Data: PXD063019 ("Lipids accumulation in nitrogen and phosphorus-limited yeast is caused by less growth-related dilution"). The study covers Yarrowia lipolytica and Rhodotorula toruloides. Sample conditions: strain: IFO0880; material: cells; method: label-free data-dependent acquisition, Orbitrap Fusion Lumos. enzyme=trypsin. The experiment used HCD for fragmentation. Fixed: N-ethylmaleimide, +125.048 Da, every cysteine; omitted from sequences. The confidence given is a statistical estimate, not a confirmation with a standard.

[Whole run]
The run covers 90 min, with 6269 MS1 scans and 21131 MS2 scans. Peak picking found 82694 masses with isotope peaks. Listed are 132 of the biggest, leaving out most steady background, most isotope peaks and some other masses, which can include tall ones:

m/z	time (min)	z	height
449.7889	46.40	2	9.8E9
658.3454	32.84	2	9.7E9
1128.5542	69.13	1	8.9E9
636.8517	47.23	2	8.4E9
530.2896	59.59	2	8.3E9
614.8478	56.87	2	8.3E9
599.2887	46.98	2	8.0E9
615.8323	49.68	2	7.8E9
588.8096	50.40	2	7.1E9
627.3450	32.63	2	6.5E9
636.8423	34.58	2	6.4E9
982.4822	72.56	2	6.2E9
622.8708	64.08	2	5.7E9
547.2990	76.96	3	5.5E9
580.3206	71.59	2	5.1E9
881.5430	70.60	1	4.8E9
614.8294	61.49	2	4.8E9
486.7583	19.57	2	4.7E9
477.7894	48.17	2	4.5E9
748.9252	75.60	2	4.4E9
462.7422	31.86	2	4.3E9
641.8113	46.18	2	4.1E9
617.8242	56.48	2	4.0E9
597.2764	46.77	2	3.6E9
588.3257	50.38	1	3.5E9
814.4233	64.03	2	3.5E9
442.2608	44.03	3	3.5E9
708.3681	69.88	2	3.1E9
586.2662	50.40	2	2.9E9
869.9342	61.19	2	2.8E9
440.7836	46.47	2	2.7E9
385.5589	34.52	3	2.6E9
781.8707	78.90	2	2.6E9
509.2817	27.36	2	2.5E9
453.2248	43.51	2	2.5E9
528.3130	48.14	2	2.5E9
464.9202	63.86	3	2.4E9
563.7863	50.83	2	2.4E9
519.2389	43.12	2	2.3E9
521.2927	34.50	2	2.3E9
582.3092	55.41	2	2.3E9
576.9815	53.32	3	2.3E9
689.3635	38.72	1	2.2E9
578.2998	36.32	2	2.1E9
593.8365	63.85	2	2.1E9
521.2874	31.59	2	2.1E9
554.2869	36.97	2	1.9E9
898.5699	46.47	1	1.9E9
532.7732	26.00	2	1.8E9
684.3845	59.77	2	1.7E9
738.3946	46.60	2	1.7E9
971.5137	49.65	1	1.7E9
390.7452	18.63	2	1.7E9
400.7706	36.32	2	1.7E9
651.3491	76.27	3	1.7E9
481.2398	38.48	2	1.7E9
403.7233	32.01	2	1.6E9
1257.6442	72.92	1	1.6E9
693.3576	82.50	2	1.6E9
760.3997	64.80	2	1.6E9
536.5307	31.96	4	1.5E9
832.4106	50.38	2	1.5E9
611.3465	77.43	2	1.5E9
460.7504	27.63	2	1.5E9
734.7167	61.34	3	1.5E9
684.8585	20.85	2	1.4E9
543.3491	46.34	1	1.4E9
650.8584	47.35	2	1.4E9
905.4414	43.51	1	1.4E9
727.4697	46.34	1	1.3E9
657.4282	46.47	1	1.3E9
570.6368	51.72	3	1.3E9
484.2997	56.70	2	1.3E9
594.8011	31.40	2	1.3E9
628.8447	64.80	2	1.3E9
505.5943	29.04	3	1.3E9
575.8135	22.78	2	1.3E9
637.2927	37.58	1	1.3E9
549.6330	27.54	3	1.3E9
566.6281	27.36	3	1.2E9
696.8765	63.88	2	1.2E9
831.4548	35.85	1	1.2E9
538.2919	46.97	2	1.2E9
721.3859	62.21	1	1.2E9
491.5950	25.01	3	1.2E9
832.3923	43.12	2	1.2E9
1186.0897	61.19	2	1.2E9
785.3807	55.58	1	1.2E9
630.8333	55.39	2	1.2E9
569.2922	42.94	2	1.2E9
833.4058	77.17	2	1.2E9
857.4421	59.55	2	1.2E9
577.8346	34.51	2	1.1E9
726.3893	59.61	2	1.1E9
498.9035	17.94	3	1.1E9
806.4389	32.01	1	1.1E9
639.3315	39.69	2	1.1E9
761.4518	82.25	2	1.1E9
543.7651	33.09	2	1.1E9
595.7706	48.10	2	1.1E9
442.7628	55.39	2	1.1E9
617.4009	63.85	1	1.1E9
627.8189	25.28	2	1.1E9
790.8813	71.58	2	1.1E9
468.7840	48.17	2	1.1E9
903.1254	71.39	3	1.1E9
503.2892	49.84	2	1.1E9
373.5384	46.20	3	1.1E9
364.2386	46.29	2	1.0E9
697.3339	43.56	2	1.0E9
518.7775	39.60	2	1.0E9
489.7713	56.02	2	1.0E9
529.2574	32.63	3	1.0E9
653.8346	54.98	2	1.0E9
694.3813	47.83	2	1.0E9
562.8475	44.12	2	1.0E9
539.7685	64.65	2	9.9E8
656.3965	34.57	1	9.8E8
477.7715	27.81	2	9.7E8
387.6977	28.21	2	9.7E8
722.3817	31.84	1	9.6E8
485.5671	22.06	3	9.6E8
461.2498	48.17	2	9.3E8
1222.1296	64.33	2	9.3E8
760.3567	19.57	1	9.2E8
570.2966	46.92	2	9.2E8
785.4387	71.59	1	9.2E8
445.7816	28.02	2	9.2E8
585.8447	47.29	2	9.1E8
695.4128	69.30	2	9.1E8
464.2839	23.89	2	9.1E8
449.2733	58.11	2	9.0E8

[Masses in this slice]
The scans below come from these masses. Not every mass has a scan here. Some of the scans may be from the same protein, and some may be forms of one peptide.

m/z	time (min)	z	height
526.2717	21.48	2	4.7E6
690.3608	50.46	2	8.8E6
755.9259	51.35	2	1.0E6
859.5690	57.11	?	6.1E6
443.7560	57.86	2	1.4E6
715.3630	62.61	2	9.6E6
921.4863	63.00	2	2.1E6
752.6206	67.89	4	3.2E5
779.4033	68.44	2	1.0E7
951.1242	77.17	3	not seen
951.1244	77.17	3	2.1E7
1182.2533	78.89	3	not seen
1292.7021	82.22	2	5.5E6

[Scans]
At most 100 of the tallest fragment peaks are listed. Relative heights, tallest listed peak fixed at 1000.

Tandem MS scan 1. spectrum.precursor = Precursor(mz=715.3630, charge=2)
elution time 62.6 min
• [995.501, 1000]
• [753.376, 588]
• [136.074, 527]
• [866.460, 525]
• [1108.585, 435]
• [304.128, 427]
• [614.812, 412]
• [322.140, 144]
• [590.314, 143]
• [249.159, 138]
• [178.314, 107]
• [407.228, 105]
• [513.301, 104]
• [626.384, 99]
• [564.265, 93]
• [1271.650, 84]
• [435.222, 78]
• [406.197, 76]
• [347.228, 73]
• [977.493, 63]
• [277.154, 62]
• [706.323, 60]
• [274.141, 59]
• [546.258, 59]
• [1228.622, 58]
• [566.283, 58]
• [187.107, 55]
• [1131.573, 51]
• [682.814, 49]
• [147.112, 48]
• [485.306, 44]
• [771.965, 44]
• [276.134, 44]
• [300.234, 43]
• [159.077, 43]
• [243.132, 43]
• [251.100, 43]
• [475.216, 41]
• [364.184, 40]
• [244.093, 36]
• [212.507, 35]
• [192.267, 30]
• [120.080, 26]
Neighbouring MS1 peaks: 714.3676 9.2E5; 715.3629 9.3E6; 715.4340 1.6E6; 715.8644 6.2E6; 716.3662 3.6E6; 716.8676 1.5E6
Ranked matches:
1. ASYLEIYNESLK - firm
Protein: BY PROTMAP: gi|342319027|gb|EGU10979.1| Other/SCY1 protein kinase [Rhodotorula glutinis ATCC 204091] (FGENESH: predicted gene_14.87, A0A0K3CTW3)
Fragment matches:
imm Y	136.074
y1	147.112
b2	159.077
internal LE	243.132
internal NE	244.093
internal YL-CO	249.159
internal SY	251.100
internal YL	277.154
b3-H2O	304.128
b3	322.140
y3	347.228
internal SYL	364.184
internal YLE	406.197
a4	407.228
b4	435.222
b5-H2O	546.258
b5	564.265
y5	590.314
y6	753.376
y7	866.460
y8-H2O	977.493
y8	995.501
y9	1108.585
y10	1271.650

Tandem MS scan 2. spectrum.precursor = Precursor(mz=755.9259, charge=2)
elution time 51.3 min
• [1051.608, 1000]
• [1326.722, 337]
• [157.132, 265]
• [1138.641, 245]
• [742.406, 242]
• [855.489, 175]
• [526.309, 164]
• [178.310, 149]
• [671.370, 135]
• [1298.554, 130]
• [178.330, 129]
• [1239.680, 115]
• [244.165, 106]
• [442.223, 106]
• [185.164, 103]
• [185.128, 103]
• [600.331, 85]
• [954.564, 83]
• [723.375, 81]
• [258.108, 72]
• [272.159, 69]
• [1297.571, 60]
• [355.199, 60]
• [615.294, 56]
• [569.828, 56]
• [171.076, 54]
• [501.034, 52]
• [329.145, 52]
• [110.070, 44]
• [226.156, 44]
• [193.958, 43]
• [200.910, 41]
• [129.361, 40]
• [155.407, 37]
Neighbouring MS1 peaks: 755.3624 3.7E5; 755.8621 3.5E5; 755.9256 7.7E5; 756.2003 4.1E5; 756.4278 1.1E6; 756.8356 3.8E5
Ranked matches:
1. AISTSPVLAASAPTPK - firm
Protein: BY PROTMAP: gi|342319870|gb|EGU11815.1| Proteophosphoglycan ppg4 [Rhodotorula glutinis ATCC 204091] (FGENESH: predicted gene_3.269, A0A0K3CBE7)
Fragment matches:
a2	157.132
b2	185.128
y2-H2O	226.156
y2	244.165
b3	272.159
b4-H2O	355.199
b5-H2O	442.223
y11(2+)	526.309
y12(2+)	569.828
y6	600.331
y7	671.370
y8	742.406
y9	855.489
y10	954.564
y11	1051.608
y12	1138.641
y13	1239.680
y14	1326.722

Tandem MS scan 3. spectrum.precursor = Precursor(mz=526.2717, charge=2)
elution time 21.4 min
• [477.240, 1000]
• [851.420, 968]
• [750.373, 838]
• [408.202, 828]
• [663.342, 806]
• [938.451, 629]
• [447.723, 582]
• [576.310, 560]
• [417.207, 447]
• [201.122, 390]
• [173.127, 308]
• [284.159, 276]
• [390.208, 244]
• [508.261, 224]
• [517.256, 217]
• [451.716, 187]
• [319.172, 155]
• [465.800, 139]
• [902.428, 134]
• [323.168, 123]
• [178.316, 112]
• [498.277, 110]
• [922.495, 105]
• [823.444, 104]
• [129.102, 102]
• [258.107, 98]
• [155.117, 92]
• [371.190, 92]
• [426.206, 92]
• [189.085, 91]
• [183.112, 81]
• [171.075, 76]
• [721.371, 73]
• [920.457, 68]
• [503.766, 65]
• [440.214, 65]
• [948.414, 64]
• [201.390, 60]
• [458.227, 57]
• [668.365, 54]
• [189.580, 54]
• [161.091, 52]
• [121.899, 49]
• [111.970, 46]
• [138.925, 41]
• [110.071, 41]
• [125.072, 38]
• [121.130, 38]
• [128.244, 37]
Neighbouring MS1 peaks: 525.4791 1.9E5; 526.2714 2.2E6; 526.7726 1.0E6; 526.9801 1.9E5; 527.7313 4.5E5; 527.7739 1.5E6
Ranked matches:
1. LSTSSVSASGR - firm
Protein: BY PROTMAP: gi|342319027|gb|EGU10979.1| Other/SCY1 protein kinase [Rhodotorula glutinis ATCC 204091] (FGENESH: predicted gene_14.87, A0A0K3CTW3)
Fragment matches:
internal ST-CO	161.091
internal ST-H2O	171.075
a2	173.127
b2-H2O	183.112
internal ST	189.085
b2	201.122
b3-H2O	284.159
y3	319.172
y7-H2O(2+)	323.168
b4-H2O	371.190
y4	390.208
y9-H2O(2+)	417.207
b5-H2O	458.227
y5	477.240
y6	576.310
y7	663.342
y8	750.373
y9	851.420
y10	938.451

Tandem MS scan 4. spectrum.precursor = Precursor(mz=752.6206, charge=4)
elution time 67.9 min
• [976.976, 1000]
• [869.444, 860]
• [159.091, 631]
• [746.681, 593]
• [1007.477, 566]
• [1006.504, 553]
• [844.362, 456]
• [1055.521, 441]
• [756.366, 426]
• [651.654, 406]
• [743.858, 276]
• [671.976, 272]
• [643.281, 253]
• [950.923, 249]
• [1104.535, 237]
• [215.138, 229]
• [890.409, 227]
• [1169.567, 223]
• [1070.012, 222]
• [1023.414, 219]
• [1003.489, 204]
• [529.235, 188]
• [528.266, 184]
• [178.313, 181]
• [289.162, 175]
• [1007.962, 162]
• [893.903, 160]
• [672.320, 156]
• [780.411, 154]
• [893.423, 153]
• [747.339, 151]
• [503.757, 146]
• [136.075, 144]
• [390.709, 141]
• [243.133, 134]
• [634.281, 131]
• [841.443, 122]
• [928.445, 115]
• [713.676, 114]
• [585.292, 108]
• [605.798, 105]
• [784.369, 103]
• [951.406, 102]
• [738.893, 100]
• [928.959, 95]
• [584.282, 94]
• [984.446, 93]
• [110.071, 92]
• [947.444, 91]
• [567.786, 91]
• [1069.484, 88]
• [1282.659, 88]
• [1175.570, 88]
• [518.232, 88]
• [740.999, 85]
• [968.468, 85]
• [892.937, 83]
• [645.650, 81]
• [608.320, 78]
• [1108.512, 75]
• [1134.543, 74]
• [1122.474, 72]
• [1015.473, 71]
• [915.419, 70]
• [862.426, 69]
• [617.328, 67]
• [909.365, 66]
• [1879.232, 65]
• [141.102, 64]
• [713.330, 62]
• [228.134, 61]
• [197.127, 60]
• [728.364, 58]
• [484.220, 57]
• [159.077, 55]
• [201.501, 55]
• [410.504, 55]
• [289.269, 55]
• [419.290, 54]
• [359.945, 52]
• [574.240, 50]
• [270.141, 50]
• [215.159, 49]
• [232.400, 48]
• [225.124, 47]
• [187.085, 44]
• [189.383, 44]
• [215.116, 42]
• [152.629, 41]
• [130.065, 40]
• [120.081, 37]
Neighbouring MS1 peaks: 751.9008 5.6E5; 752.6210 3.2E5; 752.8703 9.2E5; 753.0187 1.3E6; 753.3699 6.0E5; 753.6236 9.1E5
Ranked matches:
1. RDAADNILWPATGDSAALYPEPVHNTGR - good
Protein: BY PROTMAP: gi|342319870|gb|EGU11815.1| Proteophosphoglycan ppg4 [Rhodotorula glutinis ATCC 204091] (FGENESH: predicted gene_3.269, A0A0K3CBE7)
Fragment matches:
imm H	110.071
imm Y	136.075
internal TG	159.077
imm W	159.091
internal PV	197.127
y2-NH3	215.116
internal NI	228.134
y7(2+)	390.709
y9(2+)	503.757
b9(2+)	528.266
b5	529.235
b10-H2O(2+)	567.786
y5	584.282
y10(2+)	585.292
b6	643.281
y19(3+)	651.654
y20(3+)	713.676
a7	728.364
b7	756.366
y7	780.411
b8	869.444
y17(2+)	892.937
y18(2+)	928.445
y19-NH3(2+)	968.468
y19(2+)	976.976
y9	1006.504
b9	1055.521
y20(2+)	1070.012
y10	1169.567
y11	1282.659

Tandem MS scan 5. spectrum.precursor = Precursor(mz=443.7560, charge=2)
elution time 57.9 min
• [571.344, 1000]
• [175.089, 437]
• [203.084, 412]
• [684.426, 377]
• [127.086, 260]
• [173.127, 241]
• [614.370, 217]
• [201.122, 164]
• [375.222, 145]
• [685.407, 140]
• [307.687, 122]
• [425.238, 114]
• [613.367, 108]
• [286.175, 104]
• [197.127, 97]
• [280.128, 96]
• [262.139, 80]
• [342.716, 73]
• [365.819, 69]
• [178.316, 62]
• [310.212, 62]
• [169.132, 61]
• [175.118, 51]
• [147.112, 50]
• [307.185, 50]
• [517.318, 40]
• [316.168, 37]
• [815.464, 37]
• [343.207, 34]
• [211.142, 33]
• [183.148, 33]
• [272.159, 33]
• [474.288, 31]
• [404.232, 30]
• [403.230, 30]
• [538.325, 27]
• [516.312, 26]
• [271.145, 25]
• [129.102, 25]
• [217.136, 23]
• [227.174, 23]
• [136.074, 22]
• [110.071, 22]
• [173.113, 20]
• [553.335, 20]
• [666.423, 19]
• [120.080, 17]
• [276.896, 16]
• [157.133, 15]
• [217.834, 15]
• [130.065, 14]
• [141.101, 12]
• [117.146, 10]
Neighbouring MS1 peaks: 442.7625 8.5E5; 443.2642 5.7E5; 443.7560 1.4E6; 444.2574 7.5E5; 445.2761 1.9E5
Ranked matches:
1. AMIPVLDK - firm
Protein: BY PROTMAP: gi|342319027|gb|EGU10979.1| Other/SCY1 protein kinase [Rhodotorula glutinis ATCC 204091] (FGENESH: predicted gene_14.87, A0A0K3CTW3)
Fragment matches:
y1-H2O	129.102
y1	147.112
internal PV-CO	169.132
a2	175.089
internal IP-CO	183.148
internal PV	197.127
b2	203.084
internal IP	211.142
y2	262.139
y5(2+)	286.175
internal IPV	310.212
b3	316.168
y6(2+)	342.716
y3	375.222
internal PVLD	425.238
y4	474.288
y5-H2O	553.335
y5	571.344
y6-H2O	666.423
y6	684.426
y7	815.464

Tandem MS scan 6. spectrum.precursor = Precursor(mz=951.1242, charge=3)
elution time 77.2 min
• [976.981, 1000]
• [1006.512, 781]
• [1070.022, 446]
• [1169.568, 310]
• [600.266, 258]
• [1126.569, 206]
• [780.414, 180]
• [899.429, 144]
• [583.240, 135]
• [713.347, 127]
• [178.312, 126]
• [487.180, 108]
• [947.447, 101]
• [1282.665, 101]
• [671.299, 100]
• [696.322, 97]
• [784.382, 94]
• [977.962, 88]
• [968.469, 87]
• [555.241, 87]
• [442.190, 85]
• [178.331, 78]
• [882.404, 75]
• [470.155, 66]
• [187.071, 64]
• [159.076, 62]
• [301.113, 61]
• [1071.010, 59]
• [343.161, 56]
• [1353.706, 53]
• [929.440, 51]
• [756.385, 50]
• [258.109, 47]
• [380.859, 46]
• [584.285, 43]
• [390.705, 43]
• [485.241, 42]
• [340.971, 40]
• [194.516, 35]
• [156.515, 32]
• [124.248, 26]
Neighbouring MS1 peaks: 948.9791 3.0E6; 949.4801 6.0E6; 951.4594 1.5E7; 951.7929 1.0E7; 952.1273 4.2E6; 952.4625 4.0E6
Compared with scan 4, this peptide measures about 156.10 Da lighter. Shared peaks include that scan's y5, y7, y7(2+), y9, y10, y11, y19(2+) and y20(2+). Moved by the same mass: scan 4's b6 to 487.180 (b5 here), b7 to 600.266 (b6 here), b8 to 713.347 (b7 here), b9 to 899.429 (b8 here).
Ranked matches:
1. DAADNILWPATGDSAALYPEPVHNTGR - firm
Protein: BY PROTMAP: gi|342319870|gb|EGU11815.1| Proteophosphoglycan ppg4 [Rhodotorula glutinis ATCC 204091] (FGENESH: predicted gene_3.269, A0A0K3CBE7)
Fragment matches:
a2	159.076
b2	187.071
b3	258.109
internal ADN	301.113
internal DNI	343.161
y7(2+)	390.705
b5-NH3	470.155
b5	487.180
b6-NH3	583.240
y5	584.285
b6	600.266
b7-NH3	696.322
b7	713.347
y14(2+)	756.385
y7	780.414
b8-NH3	882.404
b8	899.429
y19-NH3(2+)	968.469
y19(2+)	976.981
y9	1006.512
y20(2+)	1070.022
y21(2+)	1126.569
y10	1169.568
y11	1282.665
y12	1353.706

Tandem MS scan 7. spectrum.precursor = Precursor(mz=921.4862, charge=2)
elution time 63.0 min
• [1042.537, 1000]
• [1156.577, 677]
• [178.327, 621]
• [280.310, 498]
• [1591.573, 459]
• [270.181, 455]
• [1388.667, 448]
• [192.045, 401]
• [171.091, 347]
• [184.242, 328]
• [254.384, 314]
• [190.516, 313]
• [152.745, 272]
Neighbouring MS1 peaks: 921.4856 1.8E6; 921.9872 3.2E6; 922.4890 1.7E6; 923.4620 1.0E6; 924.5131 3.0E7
Ranked matches:
1. VAVIATMNPSPAAIEETK - tentative
Protein: BY PROTMAP: gi|342319027|gb|EGU10979.1| Other/SCY1 protein kinase [Rhodotorula glutinis ATCC 204091] (FGENESH: predicted gene_14.87, A0A0K3CTW3), if the peptide is right
Fragment matches:
b3	270.181
y10	1042.537
y11	1156.577
y13	1388.667

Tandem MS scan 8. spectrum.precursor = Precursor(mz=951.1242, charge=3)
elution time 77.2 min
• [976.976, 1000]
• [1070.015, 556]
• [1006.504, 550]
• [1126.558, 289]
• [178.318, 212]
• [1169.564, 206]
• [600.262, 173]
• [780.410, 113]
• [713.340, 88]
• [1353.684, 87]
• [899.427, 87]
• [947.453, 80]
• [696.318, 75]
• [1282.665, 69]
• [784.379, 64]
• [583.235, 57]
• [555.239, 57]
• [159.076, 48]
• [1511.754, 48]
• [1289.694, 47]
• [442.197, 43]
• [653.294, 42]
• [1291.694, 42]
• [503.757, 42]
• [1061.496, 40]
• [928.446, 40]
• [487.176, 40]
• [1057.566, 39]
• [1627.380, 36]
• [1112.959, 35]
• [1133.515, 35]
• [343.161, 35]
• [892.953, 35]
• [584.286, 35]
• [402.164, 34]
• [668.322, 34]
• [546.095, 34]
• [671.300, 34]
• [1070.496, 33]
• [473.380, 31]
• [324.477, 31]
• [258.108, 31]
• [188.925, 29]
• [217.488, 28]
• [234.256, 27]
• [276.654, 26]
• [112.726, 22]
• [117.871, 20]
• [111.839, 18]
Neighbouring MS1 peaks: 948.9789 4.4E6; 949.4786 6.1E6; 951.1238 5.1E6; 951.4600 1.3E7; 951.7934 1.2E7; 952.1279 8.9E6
Same precursor as scan 6 and at about the same time. The peaks in common include that scan's y7, y9, y10, y11, y12, y19(2+), y20(2+) and y21(2+).
Ranked matches:
1. DAADNILWPATGDSAALYPEPVHNTGR - firm
Protein: BY PROTMAP: gi|342319870|gb|EGU11815.1| Proteophosphoglycan ppg4 [Rhodotorula glutinis ATCC 204091] (FGENESH: predicted gene_3.269, A0A0K3CBE7)
Fragment matches:
a2	159.076
b3	258.108
internal DNI	343.161
b5	487.176
y9(2+)	503.757
b6-NH3	583.235
y5	584.286
b6	600.262
b7-NH3	696.318
b7	713.340
y7	780.410
b8	899.427
y18(2+)	928.446
y19(2+)	976.976
y9	1006.504
y20-NH3(2+)	1061.496
y20(2+)	1070.015
y21(2+)	1126.558
y10	1169.564
y11	1282.665
y12	1353.684
y14	1511.754

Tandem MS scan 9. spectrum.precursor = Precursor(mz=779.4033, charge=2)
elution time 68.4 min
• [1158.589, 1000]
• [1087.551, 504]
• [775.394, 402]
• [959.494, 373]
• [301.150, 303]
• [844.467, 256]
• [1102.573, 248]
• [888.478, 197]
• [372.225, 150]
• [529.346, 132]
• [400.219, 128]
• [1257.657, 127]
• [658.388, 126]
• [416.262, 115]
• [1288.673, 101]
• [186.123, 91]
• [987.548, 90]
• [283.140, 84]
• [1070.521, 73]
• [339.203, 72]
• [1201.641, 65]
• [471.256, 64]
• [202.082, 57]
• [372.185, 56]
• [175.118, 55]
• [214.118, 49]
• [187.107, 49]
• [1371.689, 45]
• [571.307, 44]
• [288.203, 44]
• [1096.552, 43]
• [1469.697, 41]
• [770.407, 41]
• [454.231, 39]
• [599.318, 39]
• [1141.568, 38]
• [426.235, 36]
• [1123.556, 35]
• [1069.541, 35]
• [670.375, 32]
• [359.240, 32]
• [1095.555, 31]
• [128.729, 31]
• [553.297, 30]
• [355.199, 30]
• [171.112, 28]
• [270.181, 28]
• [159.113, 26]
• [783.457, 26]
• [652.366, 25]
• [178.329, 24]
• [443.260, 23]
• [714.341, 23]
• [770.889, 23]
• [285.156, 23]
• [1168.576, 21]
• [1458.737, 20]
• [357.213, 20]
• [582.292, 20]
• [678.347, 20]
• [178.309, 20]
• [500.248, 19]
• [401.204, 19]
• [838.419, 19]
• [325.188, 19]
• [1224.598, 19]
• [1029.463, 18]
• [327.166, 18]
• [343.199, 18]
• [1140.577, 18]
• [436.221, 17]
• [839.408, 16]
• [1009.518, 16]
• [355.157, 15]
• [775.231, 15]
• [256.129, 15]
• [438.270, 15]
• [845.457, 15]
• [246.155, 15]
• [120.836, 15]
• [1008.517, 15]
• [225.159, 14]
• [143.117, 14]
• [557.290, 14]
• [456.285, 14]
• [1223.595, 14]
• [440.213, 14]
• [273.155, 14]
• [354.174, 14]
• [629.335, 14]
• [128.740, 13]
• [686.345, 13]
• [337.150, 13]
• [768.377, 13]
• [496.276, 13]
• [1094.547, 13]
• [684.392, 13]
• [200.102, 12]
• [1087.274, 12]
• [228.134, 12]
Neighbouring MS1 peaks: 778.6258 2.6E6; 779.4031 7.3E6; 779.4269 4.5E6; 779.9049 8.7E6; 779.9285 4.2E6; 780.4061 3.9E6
Ranked matches:
1. VSNVAQDWELGALR - firm
Protein: BY PROTMAP: gi|342319027|gb|EGU10979.1| Other/SCY1 protein kinase [Rhodotorula glutinis ATCC 204091] (FGENESH: predicted gene_14.87, A0A0K3CTW3)
Fragment matches:
a2	159.113
y1	175.118
internal NV-CO	186.123
b2	187.107
internal AQ	200.102
internal SN	202.082
internal NV	214.118
a3	273.155
b3-H2O	283.140
internal NVA	285.156
y2	288.203
b3	301.150
y3	359.240
internal SNVA	372.185
a4	372.225
b4	400.219
y4	416.262
a5	443.260
b5-NH3	454.231
b5	471.256
y5	529.346
b6-NH3	582.292
b6	599.318
y11(2+)	629.335
y6	658.388
a7	686.345
b7	714.341
prec-NH3(2+)	770.889
y7	844.467
y8	959.494
b9	1029.463
y9-H2O	1069.541
y9-NH3	1070.521
y9	1087.551
y10-H2O	1140.577
y10-NH3	1141.568
y10	1158.589
y11	1257.657
y12	1371.689
y13	1458.737
Another precursor seems to contribute: IGVSVDVLPSSEISR [z=2] - b2 171.112, b3 270.181, b4 357.213, b5 456.285, b6 571.307, b7 670.375, y7 775.394, b8 783.457, y8 888.478, y9 987.548, y10 1102.573, y11 1201.641, y12 1288.673

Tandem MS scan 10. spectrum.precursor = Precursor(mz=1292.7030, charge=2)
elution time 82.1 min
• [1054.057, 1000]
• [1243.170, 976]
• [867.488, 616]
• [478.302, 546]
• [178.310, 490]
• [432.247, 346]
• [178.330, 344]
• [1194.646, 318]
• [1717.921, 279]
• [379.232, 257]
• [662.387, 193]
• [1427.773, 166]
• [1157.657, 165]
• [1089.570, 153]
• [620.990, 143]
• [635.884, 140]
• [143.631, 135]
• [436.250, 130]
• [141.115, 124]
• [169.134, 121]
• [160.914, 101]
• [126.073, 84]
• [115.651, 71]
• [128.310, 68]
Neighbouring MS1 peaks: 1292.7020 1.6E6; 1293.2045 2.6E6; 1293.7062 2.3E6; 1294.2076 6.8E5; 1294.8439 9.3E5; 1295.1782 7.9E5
Ranked matches:
1. VPPLAPSPSPLTPSAAFSPPLQPTSK - good
Protein: BY PROTMAP: gi|342319027|gb|EGU10979.1| Other/SCY1 protein kinase [Rhodotorula glutinis ATCC 204091] (FGENESH: predicted gene_14.87, A0A0K3CTW3)
Fragment matches:
a2	169.134
internal PPLA	379.232
y4	432.247
b5	478.302
b7	662.387
y8	867.488
y21(2+)	1054.057
y22(2+)	1089.570
b12	1157.657
y24(2+)	1194.646
y25(2+)	1243.170
b18	1717.921

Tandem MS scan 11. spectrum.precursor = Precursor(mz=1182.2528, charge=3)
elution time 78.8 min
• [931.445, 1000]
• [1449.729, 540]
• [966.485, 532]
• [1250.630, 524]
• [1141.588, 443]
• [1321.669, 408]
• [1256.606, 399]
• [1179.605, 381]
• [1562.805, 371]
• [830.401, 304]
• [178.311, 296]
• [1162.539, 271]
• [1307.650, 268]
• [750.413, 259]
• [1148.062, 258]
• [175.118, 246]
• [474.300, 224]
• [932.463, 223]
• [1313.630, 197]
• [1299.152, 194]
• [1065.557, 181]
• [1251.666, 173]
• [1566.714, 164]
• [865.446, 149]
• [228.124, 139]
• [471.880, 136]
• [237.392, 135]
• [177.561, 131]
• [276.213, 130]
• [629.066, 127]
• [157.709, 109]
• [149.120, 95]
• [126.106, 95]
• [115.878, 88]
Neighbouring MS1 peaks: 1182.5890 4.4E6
Ranked matches:
1. RLEESSGATPLN[+0.9840]GPANTGTGAIQAANVTDFESLVR - good
Protein: BY PROTMAP: gi|342319027|gb|EGU10979.1| Other/SCY1 protein kinase [Rhodotorula glutinis ATCC 204091] (FGENESH: predicted gene_14.87, A0A0K3CTW3)
Fragment matches:
y1	175.118
y4	474.300
y6	750.413
b8	830.401
y7	865.446
b9	931.445
y8	966.485
y9	1065.557
b11	1141.588
b24(2+)	1148.062
y10	1179.605
y11	1250.630
b12	1256.606
y26-NH3(2+)	1299.152
y26(2+)	1307.650
b13	1313.630
y12	1321.669
y13	1449.729
y14	1562.805

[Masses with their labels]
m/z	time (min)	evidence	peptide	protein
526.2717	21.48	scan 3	LSTSSVSASGR	BY PROTMAP: gi|342319027|gb|EGU10979.1| Other/SCY1 protein kinase [Rhodotorula glutinis ATCC 204091] (A0A0K3CTW3)
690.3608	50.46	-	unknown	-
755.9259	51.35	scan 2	AISTSPVLAASAPTPK	BY PROTMAP: gi|342319870|gb|EGU11815.1| Proteophosphoglycan ppg4 [Rhodotorula glutinis ATCC 204091] (A0A0K3CBE7)
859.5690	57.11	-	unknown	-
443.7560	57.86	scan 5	AMIPVLDK	BY PROTMAP: gi|342319027|gb|EGU10979.1| Other/SCY1 protein kinase [Rhodotorula glutinis ATCC 204091] (A0A0K3CTW3)
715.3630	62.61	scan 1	ASYLEIYNESLK	BY PROTMAP: gi|342319027|gb|EGU10979.1| Other/SCY1 protein kinase [Rhodotorula glutinis ATCC 204091] (A0A0K3CTW3)
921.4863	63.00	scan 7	VAVIATMNPSPAAIEETK (uncertain)	BY PROTMAP: gi|342319027|gb|EGU10979.1| Other/SCY1 protein kinase [Rhodotorula glutinis ATCC 204091] (A0A0K3CTW3), if the peptide is right
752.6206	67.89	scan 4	RDAADNILWPATGDSAALYPEPVHNTGR	BY PROTMAP: gi|342319870|gb|EGU11815.1| Proteophosphoglycan ppg4 [Rhodotorula glutinis ATCC 204091] (A0A0K3CBE7)
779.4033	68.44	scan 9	VSNVAQDWELGALR	BY PROTMAP: gi|342319027|gb|EGU10979.1| Other/SCY1 protein kinase [Rhodotorula glutinis ATCC 204091] (A0A0K3CTW3)
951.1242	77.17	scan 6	DAADNILWPATGDSAALYPEPVHNTGR	BY PROTMAP: gi|342319870|gb|EGU11815.1| Proteophosphoglycan ppg4 [Rhodotorula glutinis ATCC 204091] (A0A0K3CBE7)
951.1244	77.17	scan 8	DAADNILWPATGDSAALYPEPVHNTGR	BY PROTMAP: gi|342319870|gb|EGU11815.1| Proteophosphoglycan ppg4 [Rhodotorula glutinis ATCC 204091] (A0A0K3CBE7)
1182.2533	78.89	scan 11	RLEESSGATPLN[+0.9840]GPANTGTGAIQAANVTDFESLVR	BY PROTMAP: gi|342319027|gb|EGU10979.1| Other/SCY1 protein kinase [Rhodotorula glutinis ATCC 204091] (A0A0K3CTW3)
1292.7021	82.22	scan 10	VPPLAPSPSPLTPSAAFSPPLQPTSK	BY PROTMAP: gi|342319027|gb|EGU10979.1| Other/SCY1 protein kinase [Rhodotorula glutinis ATCC 204091] (A0A0K3CTW3)

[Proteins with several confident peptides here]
- Scans 1, 3, 5, 9, 10 and 11: 6 peptides of BY PROTMAP: gi|342319027|gb|EGU10979.1| Other/SCY1 protein kinase [Rhodotorula glutinis ATCC 204091] (FGENESH: predicted gene_14.87, A0A0K3CTW3). These scans cover residues 532-539, 629-663, 736-746, 863-888, 1132-1145 and 1296-1307 of its 1803 residues. Scan 7 may belong here too.
- Scans 2, 4, 6 and 8: 3 peptides of BY PROTMAP: gi|342319870|gb|EGU11815.1| Proteophosphoglycan ppg4 [Rhodotorula glutinis ATCC 204091] (FGENESH: predicted gene_3.269, A0A0K3CBE7). These scans cover residues 605-620 and 1140-1167 of its 1372 residues.